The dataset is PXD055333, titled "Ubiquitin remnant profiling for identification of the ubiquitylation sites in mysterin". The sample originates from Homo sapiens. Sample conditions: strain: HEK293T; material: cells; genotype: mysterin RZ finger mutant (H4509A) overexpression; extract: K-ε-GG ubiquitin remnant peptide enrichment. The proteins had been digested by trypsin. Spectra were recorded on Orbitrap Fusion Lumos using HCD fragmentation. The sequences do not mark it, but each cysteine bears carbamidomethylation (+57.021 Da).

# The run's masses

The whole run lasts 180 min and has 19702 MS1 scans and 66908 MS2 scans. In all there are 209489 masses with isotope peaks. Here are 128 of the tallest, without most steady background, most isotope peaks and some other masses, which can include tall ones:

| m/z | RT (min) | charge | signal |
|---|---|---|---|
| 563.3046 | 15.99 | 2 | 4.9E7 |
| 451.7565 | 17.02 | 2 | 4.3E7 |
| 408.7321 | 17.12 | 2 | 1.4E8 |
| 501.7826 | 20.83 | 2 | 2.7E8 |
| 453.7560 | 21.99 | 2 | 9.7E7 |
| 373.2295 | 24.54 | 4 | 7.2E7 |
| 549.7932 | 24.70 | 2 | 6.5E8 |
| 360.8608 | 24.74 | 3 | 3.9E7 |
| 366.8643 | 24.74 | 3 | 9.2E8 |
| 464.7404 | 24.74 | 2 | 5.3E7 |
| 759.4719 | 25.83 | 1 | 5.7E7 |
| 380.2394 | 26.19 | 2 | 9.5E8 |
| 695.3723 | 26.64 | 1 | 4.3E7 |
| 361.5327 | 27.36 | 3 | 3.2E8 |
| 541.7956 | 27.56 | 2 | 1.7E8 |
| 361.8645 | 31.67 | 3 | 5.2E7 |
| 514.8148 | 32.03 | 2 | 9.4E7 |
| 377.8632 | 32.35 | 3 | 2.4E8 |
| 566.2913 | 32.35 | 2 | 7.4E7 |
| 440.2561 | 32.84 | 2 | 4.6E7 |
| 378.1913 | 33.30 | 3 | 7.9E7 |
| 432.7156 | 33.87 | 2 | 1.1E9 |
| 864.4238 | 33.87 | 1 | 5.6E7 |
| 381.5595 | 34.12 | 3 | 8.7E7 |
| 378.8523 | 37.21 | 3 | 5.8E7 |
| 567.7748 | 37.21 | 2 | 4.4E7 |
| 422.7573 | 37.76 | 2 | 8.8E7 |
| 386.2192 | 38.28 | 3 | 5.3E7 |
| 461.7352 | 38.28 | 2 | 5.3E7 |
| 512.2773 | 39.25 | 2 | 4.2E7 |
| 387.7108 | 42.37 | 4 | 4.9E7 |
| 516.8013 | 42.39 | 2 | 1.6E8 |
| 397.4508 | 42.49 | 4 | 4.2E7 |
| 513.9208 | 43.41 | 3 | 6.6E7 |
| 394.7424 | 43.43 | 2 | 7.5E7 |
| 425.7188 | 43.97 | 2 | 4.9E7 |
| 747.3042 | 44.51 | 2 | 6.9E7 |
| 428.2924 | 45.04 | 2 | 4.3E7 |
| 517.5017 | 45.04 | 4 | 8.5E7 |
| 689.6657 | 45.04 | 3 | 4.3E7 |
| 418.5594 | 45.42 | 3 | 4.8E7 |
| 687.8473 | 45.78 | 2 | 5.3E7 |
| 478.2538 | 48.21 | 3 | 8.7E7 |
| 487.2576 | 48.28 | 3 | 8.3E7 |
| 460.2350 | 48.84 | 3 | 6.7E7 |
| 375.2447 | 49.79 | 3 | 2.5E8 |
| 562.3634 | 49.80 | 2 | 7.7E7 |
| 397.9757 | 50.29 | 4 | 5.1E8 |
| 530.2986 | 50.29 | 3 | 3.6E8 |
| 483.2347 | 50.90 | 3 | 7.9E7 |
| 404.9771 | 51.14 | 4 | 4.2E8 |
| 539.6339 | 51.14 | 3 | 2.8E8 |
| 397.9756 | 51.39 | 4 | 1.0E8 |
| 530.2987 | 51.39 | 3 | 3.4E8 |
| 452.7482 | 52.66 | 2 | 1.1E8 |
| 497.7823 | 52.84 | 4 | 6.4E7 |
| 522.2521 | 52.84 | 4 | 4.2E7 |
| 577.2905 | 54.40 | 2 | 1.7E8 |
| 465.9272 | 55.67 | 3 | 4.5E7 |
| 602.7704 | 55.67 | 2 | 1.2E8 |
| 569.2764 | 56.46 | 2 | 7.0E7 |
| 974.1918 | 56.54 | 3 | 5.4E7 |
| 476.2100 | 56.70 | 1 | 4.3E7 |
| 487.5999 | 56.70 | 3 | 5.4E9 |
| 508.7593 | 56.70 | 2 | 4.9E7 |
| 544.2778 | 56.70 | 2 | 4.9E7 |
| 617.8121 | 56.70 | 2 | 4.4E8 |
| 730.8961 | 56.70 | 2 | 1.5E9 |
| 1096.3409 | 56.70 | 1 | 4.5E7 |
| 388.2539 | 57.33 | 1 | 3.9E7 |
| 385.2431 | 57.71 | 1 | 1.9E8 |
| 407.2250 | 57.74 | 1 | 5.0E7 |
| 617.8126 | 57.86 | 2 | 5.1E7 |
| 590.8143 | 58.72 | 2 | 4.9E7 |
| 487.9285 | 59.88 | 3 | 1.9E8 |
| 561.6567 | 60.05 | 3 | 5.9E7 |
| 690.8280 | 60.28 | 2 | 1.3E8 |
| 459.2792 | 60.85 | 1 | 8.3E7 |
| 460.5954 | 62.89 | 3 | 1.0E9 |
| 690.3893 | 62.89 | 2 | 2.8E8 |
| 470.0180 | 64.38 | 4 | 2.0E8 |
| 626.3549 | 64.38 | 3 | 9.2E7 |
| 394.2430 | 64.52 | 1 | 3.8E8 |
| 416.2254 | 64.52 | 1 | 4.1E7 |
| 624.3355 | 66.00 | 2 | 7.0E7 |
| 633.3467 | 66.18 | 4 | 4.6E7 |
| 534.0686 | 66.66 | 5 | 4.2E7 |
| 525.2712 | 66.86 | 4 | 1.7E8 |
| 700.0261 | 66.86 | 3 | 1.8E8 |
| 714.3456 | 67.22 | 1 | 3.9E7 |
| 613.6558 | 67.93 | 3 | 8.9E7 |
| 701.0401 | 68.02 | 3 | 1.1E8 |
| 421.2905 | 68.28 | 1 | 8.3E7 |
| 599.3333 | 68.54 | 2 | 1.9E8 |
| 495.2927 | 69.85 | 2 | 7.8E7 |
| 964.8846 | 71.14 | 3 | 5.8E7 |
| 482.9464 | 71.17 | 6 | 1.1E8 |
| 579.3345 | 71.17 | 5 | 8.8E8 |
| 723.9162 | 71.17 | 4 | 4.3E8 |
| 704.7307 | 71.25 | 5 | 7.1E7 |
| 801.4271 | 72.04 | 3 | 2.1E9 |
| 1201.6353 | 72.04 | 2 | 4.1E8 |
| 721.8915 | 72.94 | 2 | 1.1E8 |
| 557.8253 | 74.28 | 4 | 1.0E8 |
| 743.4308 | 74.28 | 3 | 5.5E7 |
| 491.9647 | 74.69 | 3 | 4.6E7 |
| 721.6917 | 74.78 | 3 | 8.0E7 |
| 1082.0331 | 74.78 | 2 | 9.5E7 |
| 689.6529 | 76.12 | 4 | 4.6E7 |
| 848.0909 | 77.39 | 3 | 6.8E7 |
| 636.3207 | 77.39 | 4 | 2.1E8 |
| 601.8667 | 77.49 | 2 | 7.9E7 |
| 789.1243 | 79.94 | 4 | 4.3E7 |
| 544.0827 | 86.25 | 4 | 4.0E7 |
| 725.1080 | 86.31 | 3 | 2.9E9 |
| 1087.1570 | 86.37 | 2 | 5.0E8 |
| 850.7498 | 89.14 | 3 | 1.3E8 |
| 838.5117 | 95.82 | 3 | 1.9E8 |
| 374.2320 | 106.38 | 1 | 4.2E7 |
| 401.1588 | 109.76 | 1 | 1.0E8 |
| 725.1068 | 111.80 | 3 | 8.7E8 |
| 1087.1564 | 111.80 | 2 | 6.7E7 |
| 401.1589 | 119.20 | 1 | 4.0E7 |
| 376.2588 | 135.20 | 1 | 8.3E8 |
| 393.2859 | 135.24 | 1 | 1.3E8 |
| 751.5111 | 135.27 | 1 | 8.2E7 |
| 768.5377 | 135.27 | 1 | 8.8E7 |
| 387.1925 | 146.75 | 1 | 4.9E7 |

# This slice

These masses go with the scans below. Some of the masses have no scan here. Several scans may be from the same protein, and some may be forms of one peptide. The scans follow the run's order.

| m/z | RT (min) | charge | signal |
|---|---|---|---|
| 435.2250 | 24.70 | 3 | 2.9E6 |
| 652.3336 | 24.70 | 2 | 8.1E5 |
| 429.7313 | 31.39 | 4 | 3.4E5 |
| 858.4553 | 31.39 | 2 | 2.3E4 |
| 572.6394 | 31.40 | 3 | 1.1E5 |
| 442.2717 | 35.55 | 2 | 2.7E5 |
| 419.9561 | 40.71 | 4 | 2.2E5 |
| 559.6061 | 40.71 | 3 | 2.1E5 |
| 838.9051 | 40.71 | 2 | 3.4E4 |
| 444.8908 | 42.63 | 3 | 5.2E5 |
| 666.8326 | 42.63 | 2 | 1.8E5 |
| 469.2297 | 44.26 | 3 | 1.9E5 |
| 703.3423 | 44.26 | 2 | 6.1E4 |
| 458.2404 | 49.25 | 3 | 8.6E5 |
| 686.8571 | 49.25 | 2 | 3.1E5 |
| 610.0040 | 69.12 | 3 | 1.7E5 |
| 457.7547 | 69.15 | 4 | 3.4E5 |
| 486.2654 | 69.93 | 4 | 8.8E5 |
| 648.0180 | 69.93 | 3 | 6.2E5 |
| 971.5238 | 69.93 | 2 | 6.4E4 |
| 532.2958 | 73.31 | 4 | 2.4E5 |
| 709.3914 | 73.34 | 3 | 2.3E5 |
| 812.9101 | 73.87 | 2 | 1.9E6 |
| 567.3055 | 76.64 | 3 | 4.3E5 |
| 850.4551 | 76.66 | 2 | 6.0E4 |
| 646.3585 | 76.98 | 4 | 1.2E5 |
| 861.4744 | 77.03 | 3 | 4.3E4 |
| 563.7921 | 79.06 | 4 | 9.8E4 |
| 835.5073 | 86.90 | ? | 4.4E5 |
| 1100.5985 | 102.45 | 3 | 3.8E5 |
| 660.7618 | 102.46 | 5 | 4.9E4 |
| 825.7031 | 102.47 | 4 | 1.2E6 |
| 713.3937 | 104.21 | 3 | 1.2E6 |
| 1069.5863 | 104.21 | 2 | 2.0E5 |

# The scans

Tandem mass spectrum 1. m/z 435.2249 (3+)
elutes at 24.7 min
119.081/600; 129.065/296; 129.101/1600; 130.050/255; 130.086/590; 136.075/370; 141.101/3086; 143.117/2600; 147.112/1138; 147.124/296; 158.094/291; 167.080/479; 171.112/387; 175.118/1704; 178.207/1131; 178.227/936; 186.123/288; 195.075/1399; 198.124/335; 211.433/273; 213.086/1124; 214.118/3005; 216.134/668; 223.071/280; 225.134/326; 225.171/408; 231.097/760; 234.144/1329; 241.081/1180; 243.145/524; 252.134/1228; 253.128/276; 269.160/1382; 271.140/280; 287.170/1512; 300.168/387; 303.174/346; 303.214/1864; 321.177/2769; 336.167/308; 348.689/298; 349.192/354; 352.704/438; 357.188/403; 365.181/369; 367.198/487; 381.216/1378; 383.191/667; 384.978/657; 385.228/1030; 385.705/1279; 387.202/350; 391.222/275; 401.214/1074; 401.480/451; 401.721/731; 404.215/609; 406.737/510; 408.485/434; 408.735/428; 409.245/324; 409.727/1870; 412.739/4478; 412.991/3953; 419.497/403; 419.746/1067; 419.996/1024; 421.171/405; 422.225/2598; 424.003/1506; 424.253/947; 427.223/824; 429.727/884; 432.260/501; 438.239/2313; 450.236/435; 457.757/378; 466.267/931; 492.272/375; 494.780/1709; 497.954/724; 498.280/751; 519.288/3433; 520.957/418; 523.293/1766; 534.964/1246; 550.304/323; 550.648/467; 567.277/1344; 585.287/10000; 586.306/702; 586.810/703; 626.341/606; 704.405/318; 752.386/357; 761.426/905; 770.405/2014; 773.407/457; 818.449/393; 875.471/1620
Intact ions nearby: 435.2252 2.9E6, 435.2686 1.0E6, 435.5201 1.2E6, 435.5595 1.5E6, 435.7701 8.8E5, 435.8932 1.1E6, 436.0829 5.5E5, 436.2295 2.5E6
Ion assignments: 175.118 y1 +R, 303.214 y2 +K, 432.260 y3 +E, 519.288 y4 +S, 761.426 y5 +K[GG], 381.216 y5^2+, 875.471 y6 +N, 438.239 y6^2+, 494.780 y7^2+ +I, 523.293 y8^2+ +G, 158.094 y1-NH3, 429.727 y6-NH3^2+, 241.081 b2-H2O, 231.097 a2
Call: EEGINK[GG]SEKR (prob. 99%)

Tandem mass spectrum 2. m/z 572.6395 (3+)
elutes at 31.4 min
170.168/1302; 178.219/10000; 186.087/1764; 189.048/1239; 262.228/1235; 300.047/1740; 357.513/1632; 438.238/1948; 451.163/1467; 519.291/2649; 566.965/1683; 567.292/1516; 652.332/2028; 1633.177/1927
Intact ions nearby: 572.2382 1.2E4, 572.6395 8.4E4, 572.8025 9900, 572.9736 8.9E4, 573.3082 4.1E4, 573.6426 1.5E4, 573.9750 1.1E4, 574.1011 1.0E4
Ion assignments: 519.291 y4, 438.238 y6^2+ +NK[GG], 652.332 y10^2+, 186.087 b2 +GQ, 566.965 precursor-NH3^3+
Call: GQVKEEGINK[GG]SEKR (prob. 85%)

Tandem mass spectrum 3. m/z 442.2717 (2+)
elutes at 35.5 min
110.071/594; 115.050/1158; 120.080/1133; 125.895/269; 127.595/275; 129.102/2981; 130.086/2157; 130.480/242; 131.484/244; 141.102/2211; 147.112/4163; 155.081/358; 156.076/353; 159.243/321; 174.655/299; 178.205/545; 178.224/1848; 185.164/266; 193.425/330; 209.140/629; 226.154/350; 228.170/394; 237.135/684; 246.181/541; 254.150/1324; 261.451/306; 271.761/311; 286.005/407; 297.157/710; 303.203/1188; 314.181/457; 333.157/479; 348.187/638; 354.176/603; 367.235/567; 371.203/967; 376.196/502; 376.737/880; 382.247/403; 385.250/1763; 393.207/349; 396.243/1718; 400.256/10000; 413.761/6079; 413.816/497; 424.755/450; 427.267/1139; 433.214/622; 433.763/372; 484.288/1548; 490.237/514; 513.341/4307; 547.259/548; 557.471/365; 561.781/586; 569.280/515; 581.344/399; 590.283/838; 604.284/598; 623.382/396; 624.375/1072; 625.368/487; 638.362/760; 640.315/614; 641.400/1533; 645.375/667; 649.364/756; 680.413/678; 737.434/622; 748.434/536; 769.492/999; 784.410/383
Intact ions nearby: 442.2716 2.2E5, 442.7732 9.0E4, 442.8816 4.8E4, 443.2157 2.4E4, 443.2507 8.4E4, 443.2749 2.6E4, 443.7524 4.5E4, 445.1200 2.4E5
Ion assignments: 147.112 y1 +K, 246.181 y2 +V, 303.203 y3 +G, 400.256 y4 +P, 513.341 y5 +L, 641.400 y6 +Q, 371.203 b2 +K[GG]Q, 484.288 b3 +L, 581.344 b4 +P, 638.362 b5 +G, 737.434 b6 +V, 129.102 y1-H2O, 130.086 y1-NH3, 228.170 y2-H2O, 382.247 y4-H2O, 624.375 y6-NH3, 354.176 b2-NH3, 433.763 precursor-NH3^2+, 155.081 internal PG, 254.150 internal PGV, 367.235 internal LPGV
Call: K[GG]QLPGVK (prob. 99%)

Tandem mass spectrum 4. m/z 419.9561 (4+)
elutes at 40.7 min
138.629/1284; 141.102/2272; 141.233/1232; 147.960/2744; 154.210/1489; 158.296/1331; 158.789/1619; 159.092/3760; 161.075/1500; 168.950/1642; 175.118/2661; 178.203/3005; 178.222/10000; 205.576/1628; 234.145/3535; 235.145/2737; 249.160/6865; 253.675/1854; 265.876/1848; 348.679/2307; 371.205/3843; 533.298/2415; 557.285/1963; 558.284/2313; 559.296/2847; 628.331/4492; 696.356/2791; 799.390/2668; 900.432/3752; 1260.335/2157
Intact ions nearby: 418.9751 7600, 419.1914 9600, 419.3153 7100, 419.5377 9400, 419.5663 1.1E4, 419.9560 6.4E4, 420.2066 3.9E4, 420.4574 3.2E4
Ion assignments: 234.145 y2 +SK, 371.205 y3 +H, 557.285 y4 +W, 799.390 y7 +GNA, 900.432 y8 +T, 249.160 a2, 159.092 imm(W)
Call: LYEEK[GG]TGNAWHSK (prob. 99%)

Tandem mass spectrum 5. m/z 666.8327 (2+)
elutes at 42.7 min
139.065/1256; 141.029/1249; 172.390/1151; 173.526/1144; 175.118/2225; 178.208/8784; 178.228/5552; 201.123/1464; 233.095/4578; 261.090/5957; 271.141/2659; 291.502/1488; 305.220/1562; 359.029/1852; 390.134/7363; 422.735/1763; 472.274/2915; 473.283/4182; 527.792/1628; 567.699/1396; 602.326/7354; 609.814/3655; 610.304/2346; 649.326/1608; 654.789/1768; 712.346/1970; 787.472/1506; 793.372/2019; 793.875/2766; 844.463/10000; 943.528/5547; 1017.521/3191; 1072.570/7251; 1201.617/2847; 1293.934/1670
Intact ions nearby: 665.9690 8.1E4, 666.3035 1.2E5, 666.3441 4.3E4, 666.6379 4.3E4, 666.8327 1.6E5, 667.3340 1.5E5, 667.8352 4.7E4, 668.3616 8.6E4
Ion assignments: 175.118 y1 +R, 473.283 y4 +ANI, 602.326 y5 +E, 844.463 y6 +K[GG], 422.735 y6^2+, 943.528 y7 +V, 472.274 y7^2+, 1072.570 y8 +E, 1201.617 y9 +E, 261.090 b2 +ME, 390.134 b3 +E, 233.095 a2
Call: MEEVK[GG]EANIR (prob. 99%)

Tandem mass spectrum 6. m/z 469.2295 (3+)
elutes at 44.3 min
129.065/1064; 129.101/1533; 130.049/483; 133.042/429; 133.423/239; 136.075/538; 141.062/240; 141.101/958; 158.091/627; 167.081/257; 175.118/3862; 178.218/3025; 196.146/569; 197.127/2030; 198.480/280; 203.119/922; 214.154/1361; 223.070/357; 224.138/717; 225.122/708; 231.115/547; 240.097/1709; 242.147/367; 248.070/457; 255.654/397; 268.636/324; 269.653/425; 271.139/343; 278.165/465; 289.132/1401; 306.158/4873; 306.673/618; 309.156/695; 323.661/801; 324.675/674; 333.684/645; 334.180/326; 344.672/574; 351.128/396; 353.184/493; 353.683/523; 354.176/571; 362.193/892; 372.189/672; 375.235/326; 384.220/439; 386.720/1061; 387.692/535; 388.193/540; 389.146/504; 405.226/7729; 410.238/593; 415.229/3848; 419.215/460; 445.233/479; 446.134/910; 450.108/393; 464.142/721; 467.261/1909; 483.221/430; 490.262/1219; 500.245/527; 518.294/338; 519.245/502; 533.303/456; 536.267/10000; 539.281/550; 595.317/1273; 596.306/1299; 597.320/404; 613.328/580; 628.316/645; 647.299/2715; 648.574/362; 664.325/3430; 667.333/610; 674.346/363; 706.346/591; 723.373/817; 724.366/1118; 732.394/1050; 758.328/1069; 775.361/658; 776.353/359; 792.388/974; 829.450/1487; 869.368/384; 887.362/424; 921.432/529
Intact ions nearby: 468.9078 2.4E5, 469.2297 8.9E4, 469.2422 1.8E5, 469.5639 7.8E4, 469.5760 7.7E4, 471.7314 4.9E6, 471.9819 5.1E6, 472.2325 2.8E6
Ion assignments: 175.118 y1 +R, 375.235 y3 +SL, 490.262 y4 +D, 732.394 y5 +K[GG], 829.450 y6 +P, 415.229 y6^2+, 248.070 b2 +CS, 464.142 b4 +ES, 158.091 y1-NH3, 446.134 b4-H2O, 133.042 a1
Call: CSESIPK[GG]DSLR (prob. 99%)

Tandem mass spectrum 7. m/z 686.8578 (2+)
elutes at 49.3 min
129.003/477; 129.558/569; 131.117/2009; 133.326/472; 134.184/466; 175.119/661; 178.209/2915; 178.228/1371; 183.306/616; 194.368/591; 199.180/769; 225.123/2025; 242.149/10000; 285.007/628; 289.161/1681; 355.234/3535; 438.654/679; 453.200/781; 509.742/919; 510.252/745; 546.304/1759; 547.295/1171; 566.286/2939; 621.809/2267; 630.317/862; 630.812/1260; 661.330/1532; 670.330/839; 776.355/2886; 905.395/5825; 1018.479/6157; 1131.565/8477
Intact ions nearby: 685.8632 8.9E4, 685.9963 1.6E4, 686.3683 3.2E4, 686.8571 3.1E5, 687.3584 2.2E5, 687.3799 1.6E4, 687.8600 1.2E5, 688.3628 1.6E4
Ion assignments: 175.119 y1 +R, 289.161 y2 +N, 546.304 y4 +KE, 661.330 y5 +D, 776.355 y6 +D, 905.395 y7 +E, 453.200 y7^2+, 1018.479 y8 +L, 509.742 y8^2+, 1131.565 y9 +L, 566.286 y9^2+, 630.317 y10^2+ +Q, 242.149 b2 +LQ, 355.234 b3 +L, 621.809 y10-NH3^2+, 225.123 b2-NH3
Call: LQLLEDDKENR (prob. 99%)

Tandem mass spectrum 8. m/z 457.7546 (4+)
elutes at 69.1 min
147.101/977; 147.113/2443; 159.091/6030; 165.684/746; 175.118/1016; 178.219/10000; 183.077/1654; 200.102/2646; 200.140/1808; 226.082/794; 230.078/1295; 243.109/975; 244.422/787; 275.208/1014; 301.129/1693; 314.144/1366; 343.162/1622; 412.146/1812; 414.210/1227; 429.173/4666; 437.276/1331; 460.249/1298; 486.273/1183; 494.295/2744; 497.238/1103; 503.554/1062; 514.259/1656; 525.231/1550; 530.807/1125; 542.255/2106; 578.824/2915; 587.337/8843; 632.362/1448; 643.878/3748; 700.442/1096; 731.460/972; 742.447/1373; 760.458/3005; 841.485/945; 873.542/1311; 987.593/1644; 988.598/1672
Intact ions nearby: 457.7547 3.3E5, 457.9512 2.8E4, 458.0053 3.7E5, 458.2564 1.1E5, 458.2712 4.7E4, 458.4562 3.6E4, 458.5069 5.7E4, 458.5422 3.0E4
Ion assignments: 147.113 y1 +K, 275.208 y2 +K, 632.362 y5 +DEL, 760.458 y6 +K, 873.542 y7 +I, 437.276 y7^2+, 987.593 y8 +N, 494.295 y8^2+, 587.337 y9^2+ +W, 643.878 y10^2+ +I, 200.102 b2 +AQ, 314.144 b3 +N, 429.173 b4 +D, 542.255 b5 +L, 742.447 y6-H2O, 578.824 y9-NH3^2+, 183.077 b2-NH3, 412.146 b4-NH3, 525.231 b5-NH3, 514.259 a5, 230.078 internal ND, 243.109 internal QN, 301.129 internal WN, 343.162 internal NDL, 159.091 imm(W), 988.598 y8 isotope
Call: AQNDLIWNIKDELKK (prob. 99%)

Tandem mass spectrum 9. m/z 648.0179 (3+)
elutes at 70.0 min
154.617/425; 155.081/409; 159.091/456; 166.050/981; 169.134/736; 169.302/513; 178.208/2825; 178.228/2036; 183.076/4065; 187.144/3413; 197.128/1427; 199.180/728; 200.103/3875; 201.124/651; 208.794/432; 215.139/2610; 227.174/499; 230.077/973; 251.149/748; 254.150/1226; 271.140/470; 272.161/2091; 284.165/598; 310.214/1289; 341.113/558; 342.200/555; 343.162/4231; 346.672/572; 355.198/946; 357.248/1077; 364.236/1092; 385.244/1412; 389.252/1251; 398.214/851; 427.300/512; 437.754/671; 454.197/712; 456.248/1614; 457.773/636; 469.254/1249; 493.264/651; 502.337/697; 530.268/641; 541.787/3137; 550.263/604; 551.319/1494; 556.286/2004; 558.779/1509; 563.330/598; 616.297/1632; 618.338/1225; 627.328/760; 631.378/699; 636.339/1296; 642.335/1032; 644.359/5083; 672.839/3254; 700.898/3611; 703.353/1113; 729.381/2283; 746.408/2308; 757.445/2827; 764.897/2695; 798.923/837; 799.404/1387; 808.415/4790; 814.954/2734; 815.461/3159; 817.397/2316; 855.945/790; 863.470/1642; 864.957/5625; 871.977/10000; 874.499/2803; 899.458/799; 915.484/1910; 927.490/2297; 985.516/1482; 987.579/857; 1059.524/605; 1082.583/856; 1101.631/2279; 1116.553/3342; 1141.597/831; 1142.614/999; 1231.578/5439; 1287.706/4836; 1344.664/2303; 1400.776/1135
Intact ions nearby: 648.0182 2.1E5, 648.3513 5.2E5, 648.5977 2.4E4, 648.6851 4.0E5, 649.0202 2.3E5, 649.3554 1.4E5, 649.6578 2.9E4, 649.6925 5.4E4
Relative to scan 8, the neutral mass is about 114.04 Da heavier. The peaks in common include that scan's b2. Shifted by that mass: scan 8's y2 to 389.252, y5 to 746.408, y6 to 874.499, y7 to 987.579, y8 to 1101.631.
Ion assignments: 389.252 y2 +KK[GG], 502.337 y3 +L, 631.378 y4 +E, 746.408 y5 +D, 874.499 y6 +K, 437.754 y6^2+, 987.579 y7 +I, 1101.631 y8 +N, 551.319 y8^2+, 1287.706 y9 +W, 644.359 y9^2+, 1400.776 y10 +I, 700.898 y10^2+, 757.445 y11^2+ +L, 814.954 y12^2+ +D, 871.977 y13^2+ +N, 200.103 b2 +AQ, 729.381 y5-NH3, 863.470 y13-NH3^2+, 927.490 y14-NH3^2+, 183.076 b2-NH3, 642.335 precursor-NH3^3+, 343.162 internal NDL, 456.248 internal NDLI, 159.091 imm(W), 815.461 y12^2+ isotope
Call: AQNDLIWNIKDELKK[GG] (prob. 85%) or AQNDLIWNIKDELK[GG]K (prob. 10%)

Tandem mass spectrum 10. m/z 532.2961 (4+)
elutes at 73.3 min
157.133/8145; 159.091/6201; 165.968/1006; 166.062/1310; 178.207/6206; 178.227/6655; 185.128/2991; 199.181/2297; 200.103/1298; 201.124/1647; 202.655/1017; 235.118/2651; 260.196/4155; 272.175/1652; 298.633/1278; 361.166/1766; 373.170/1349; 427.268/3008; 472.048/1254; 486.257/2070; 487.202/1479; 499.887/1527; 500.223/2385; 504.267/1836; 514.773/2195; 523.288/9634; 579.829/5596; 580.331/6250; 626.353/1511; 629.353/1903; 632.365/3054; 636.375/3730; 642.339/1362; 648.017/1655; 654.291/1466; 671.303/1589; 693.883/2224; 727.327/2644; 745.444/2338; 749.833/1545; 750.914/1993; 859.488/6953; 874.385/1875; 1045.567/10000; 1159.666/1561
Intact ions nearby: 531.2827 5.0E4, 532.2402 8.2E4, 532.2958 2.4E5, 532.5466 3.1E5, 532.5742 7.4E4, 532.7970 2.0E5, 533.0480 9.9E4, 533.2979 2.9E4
Ion assignments: 260.196 y2 +LK, 504.267 y4 +DE, 632.365 y5 +K, 745.444 y6 +I, 859.488 y7 +N, 1045.567 y8 +W, 523.288 y8^2+, 579.829 y9^2+ +I, 636.375 y10^2+ +L, 693.883 y11^2+ +D, 750.914 y12^2+ +N, 648.017 y15^3+ +K[GG]AQ, 185.128 b2 +AL, 427.268 b3 +K[GG], 626.353 b5 +AQ, 486.257 y4-H2O, 514.773 y8-NH3^2+, 157.133 a2, 200.103 internal AQ, 373.170 internal KDE, 159.091 imm(W), 580.331 y9^2+ isotope
Call: ALK[GG]AQNDLIWNIKDELK (prob. 99%)

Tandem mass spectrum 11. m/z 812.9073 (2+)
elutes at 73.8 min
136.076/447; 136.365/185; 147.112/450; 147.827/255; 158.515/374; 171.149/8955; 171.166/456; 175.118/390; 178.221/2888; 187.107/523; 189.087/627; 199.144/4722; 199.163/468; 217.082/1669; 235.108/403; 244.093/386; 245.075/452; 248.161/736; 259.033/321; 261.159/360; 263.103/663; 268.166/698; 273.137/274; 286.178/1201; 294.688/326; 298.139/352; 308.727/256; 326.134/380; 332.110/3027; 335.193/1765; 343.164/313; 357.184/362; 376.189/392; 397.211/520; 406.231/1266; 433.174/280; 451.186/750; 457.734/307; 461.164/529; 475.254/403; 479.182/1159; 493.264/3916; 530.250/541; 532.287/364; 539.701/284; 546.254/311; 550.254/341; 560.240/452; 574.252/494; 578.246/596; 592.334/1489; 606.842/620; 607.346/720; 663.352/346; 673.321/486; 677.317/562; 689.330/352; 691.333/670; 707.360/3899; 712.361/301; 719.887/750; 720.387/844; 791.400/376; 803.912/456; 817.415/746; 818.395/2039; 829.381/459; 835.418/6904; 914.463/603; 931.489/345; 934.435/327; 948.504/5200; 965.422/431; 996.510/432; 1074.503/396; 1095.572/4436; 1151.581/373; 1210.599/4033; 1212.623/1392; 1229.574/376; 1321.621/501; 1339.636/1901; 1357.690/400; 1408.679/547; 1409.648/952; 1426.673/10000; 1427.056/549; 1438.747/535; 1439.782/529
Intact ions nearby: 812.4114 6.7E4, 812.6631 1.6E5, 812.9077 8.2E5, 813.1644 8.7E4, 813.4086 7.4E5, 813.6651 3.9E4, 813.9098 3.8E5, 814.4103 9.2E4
Ion assignments: 147.112 y1 +K, 248.161 y2 +T, 335.193 y3 +S, 406.231 y4 +A, 493.264 y5 +S, 592.334 y6 +V, 707.360 y7 +D, 835.418 y8 +Q, 948.504 y9 +L, 1095.572 y10 +F, 1210.599 y11 +D, 1339.636 y12 +E, 1426.673 y13 +S, 199.144 b2 +VV, 286.178 b3 +S, 530.250 b5 +ED, 677.317 b6 +F, 475.254 y5-H2O, 817.415 y8-H2O, 818.395 y8-NH3, 1321.621 y12-H2O, 1409.648 y13-NH3, 268.166 b3-H2O, 397.211 b4-H2O, 171.149 a2, 803.912 precursor-H2O^2+, 187.107 internal VS, 189.087 internal ST, 217.082 internal SE, 235.108 internal DF-CO, 244.093 internal QD, 245.075 internal ED, 261.159 internal FL, 263.103 internal DF, 332.110 internal SED, 343.164 internal QDV, 376.189 internal DFL, 479.182 internal SEDF
Call: VVSEDFLQDVSASTK (prob. 99%)

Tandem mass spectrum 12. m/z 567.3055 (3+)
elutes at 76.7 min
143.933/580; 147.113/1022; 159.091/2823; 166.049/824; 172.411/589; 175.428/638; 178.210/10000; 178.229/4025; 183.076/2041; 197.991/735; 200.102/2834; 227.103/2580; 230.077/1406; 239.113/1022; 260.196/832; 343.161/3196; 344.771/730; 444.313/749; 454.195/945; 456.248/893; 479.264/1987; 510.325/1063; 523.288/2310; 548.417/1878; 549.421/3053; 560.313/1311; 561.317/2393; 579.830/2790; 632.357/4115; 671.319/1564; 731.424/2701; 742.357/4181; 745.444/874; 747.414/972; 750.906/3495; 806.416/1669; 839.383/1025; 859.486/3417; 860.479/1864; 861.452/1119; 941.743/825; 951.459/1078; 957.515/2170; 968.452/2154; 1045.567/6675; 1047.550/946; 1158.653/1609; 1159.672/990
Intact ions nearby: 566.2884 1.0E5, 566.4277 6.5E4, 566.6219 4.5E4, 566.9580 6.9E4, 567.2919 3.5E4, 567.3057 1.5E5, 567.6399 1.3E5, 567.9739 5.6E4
Compared with scan 8, this peptide measures about 128.09 Da lighter. The peaks in common include that scan's b2 and y1. Shifted by that mass, divided by the ion's charge: scan 8's y6 to 632.357 (y5 here), y7 to 745.444 (y6 here), y8 to 859.486 (y7 here), y9^2+ to 523.288 (y8^2+ here), y10^2+ to 579.830 (y9^2+ here).
Ion assignments: 147.113 y1 +K, 260.196 y2 +L, 632.357 y5 +KDE, 745.444 y6 +I, 859.486 y7 +N, 1045.567 y8 +W, 523.288 y8^2+, 1158.653 y9 +I, 579.830 y9^2+, 750.906 y12^2+ +NDL, 200.102 b2 +AQ, 806.416 y13-NH3^2+, 183.076 b2-NH3, 343.161 internal NDL, 456.248 internal NDLI, 159.091 imm(W)
Call: AQNDLIWNIKDELK (prob. 99%)

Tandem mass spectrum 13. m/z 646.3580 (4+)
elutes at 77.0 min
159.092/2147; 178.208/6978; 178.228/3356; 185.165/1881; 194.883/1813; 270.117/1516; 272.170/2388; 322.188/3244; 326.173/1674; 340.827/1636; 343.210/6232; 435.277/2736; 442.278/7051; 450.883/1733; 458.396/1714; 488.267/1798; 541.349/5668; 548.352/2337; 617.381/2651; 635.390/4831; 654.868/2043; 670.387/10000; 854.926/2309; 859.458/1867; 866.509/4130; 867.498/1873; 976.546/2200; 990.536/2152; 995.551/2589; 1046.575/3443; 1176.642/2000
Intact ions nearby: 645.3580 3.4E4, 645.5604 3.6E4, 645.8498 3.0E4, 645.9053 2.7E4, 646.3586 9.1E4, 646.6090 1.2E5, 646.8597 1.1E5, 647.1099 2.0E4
Ion assignments: 272.170 y2 +PR, 343.210 y3 +A, 442.278 y4 +V, 541.349 y5 +V, 670.387 y6 +E, 866.509 y8 +PV, 995.551 y9 +E, 654.868 y11^2+ +K[GG]A, 322.188 b3 +LAH, 435.277 b4 +I, 548.352 b5 +L, 635.390 b6 +S, 488.267 b9^2+ +PWG, 1046.575 b10 +A, 617.381 b6-H2O, 326.173 internal EPV, 159.092 imm(W)
Call: LAHILSPWGAEVK[GG]AEPVEVVAPR (prob. 99%)

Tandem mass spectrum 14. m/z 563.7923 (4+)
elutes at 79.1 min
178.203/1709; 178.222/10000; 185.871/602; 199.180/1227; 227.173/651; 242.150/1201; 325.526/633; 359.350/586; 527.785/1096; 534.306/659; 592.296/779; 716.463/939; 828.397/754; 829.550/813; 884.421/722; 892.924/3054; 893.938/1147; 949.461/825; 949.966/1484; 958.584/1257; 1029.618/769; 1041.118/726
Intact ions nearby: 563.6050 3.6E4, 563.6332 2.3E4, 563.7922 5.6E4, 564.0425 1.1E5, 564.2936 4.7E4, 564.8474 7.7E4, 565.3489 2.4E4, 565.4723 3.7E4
Relative to scan 7, this peptide measures about 879.44 Da heavier. Recurring here: scan 7's b2. Moved by the same mass, divided by the ion's charge: scan 7's y7^2+ to 892.924 (y12^2+ here), y8^2+ to 949.461 (y13^2+ here).
Ion assignments: 527.785 y7^2+, 592.296 y8^2+ +E, 828.397 y11^2+ +DDK[GG], 892.924 y12^2+ +E, 949.461 y13^2+ +L, 242.150 b2 +LQ, 884.421 y12-NH3^2+, 949.966 y13^2+ isotope
Call: LQLLEDDK[GG]ENRYWIFR (prob. 90%)

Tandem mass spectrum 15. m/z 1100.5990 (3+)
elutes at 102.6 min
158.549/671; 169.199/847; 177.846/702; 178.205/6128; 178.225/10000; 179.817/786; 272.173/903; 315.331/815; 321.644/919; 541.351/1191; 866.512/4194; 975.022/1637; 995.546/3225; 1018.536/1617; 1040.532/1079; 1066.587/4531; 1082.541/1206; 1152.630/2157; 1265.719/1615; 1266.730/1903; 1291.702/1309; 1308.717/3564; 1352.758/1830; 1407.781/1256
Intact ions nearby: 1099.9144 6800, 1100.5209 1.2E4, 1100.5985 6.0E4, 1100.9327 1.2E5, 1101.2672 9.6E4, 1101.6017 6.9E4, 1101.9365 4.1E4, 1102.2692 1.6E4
Compared with scan 13, the neutral mass is about 717.37 Da heavier. Recurring here: scan 13's y2, y5, y8 and y9. Shifted by that mass: scan 13's b4 to 1152.630 (b10 here), b5 to 1265.719 (b11 here), b6 to 1352.758 (b12 here).
Ion assignments: 272.173 y2 +PR, 541.351 y5 +VVA, 866.512 y8 +PVE, 995.546 y9 +E, 1066.587 y10 +A, 1308.717 y11 +K[GG], 1407.781 y12 +V, 1291.702 y23^2+, 1152.630 b10, 1265.719 b11 +L, 1352.758 b12 +S, 1266.730 b11 isotope
Call: SLQELFLAHILSPWGAEVK[GG]AEPVEVVAPR (prob. 90%)

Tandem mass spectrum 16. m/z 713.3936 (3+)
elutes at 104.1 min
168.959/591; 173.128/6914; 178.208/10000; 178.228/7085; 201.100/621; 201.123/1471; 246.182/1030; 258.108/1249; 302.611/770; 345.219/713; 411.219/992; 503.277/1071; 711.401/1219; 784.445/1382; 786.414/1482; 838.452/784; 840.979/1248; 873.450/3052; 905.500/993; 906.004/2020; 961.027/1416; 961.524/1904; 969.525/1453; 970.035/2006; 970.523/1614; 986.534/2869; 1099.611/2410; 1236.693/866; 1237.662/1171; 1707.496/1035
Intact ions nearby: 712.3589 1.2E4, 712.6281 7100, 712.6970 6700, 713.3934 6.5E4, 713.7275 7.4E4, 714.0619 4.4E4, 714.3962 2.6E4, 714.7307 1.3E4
Ion assignments: 246.182 y2 +VK, 503.277 y5 +GAE, 786.414 y7 +PW, 873.450 y8 +S, 986.534 y9 +L, 1099.611 y10 +I, 1236.693 y11 +H, 784.445 y14^2+ +FLA, 840.979 y15^2+ +L, 905.500 y16^2+ +E, 969.525 y17^2+ +Q, 201.123 b2 +SL, 961.027 y17-NH3^2+, 838.452 b15-NH3^2+, 173.128 a2, 258.108 internal QE, 906.004 y16^2+ isotope, 961.524 y17-NH3^2+ isotope, 970.035 y17^2+ isotope
Call: SLQELFLAHILSPWGAEVK (prob. 99%)

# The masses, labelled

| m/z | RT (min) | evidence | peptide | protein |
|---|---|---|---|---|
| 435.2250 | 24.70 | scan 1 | EEGINK[GG]SEKR | PARP1 |
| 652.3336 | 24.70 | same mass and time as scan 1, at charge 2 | EEGINK[GG]SEKR | PARP1 |
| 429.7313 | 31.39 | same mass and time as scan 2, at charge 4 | GQVKEEGINK[GG]SEKR | PARP1 |
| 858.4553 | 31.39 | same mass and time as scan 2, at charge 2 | GQVKEEGINK[GG]SEKR | PARP1 |
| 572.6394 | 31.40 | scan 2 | GQVKEEGINK[GG]SEKR | PARP1 |
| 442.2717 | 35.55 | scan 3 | K[GG]QLPGVK | PARP1 |
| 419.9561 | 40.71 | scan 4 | LYEEK[GG]TGNAWHSK | PARP1 |
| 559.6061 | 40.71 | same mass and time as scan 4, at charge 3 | LYEEK[GG]TGNAWHSK | PARP1 |
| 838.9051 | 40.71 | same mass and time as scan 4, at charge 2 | LYEEK[GG]TGNAWHSK | PARP1 |
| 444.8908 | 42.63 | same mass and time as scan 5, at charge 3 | MEEVK[GG]EANIR | PARP1 |
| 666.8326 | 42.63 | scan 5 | MEEVK[GG]EANIR | PARP1 |
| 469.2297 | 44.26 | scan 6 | CSESIPK[GG]DSLR | PARP1 |
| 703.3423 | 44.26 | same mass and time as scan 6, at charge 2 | CSESIPK[GG]DSLR | PARP1 |
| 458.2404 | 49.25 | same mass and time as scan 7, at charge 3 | LQLLEDDKENR | PARP1 |
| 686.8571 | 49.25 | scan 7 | LQLLEDDKENR | PARP1 |
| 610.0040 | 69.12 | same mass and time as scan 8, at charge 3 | AQNDLIWNIKDELKK | PARP1 |
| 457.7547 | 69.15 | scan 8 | AQNDLIWNIKDELKK | PARP1 |
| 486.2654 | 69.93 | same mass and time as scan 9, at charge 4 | AQNDLIWNIKDELKK[GG] (site uncertain) | PARP1 |
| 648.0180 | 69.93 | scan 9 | AQNDLIWNIKDELKK[GG] (site uncertain) | PARP1 |
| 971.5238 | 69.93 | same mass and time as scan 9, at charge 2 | AQNDLIWNIKDELKK[GG] (site uncertain) | PARP1 |
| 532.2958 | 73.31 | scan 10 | ALK[GG]AQNDLIWNIKDELK | PARP1 |
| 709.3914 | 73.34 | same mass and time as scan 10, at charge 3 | ALK[GG]AQNDLIWNIKDELK | PARP1 |
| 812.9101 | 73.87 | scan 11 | VVSEDFLQDVSASTK | PARP1 |
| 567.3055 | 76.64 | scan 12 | AQNDLIWNIKDELK | PARP1 |
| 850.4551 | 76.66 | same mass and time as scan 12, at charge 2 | AQNDLIWNIKDELK | PARP1 |
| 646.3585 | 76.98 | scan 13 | LAHILSPWGAEVK[GG]AEPVEVVAPR | PARP1 |
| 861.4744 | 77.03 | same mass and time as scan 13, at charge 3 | LAHILSPWGAEVK[GG]AEPVEVVAPR | PARP1 |
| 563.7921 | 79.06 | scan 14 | LQLLEDDK[GG]ENRYWIFR | PARP1 |
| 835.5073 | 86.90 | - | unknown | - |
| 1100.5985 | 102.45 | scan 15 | SLQELFLAHILSPWGAEVK[GG]AEPVEVVAPR | PARP1 |
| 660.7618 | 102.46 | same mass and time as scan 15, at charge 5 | SLQELFLAHILSPWGAEVK[GG]AEPVEVVAPR | PARP1 |
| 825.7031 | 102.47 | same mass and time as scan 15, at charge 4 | SLQELFLAHILSPWGAEVK[GG]AEPVEVVAPR | PARP1 |
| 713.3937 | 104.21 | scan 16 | SLQELFLAHILSPWGAEVK | PARP1 |
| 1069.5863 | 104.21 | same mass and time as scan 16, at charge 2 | SLQELFLAHILSPWGAEVK | PARP1 |

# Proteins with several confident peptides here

- Scans 1, 2, 3, 4, 5, 6, 7, 8, 9, 10, 11, 12, 13, 14, 15 and 16: 15 peptides of Poly [ADP-ribose] polymerase 1 (PARP1, P09874). These scans cover residues 24-34, 197-203, 237-254, 443-496, 509-522, 572-587 and 617-629 of its 1014 residues.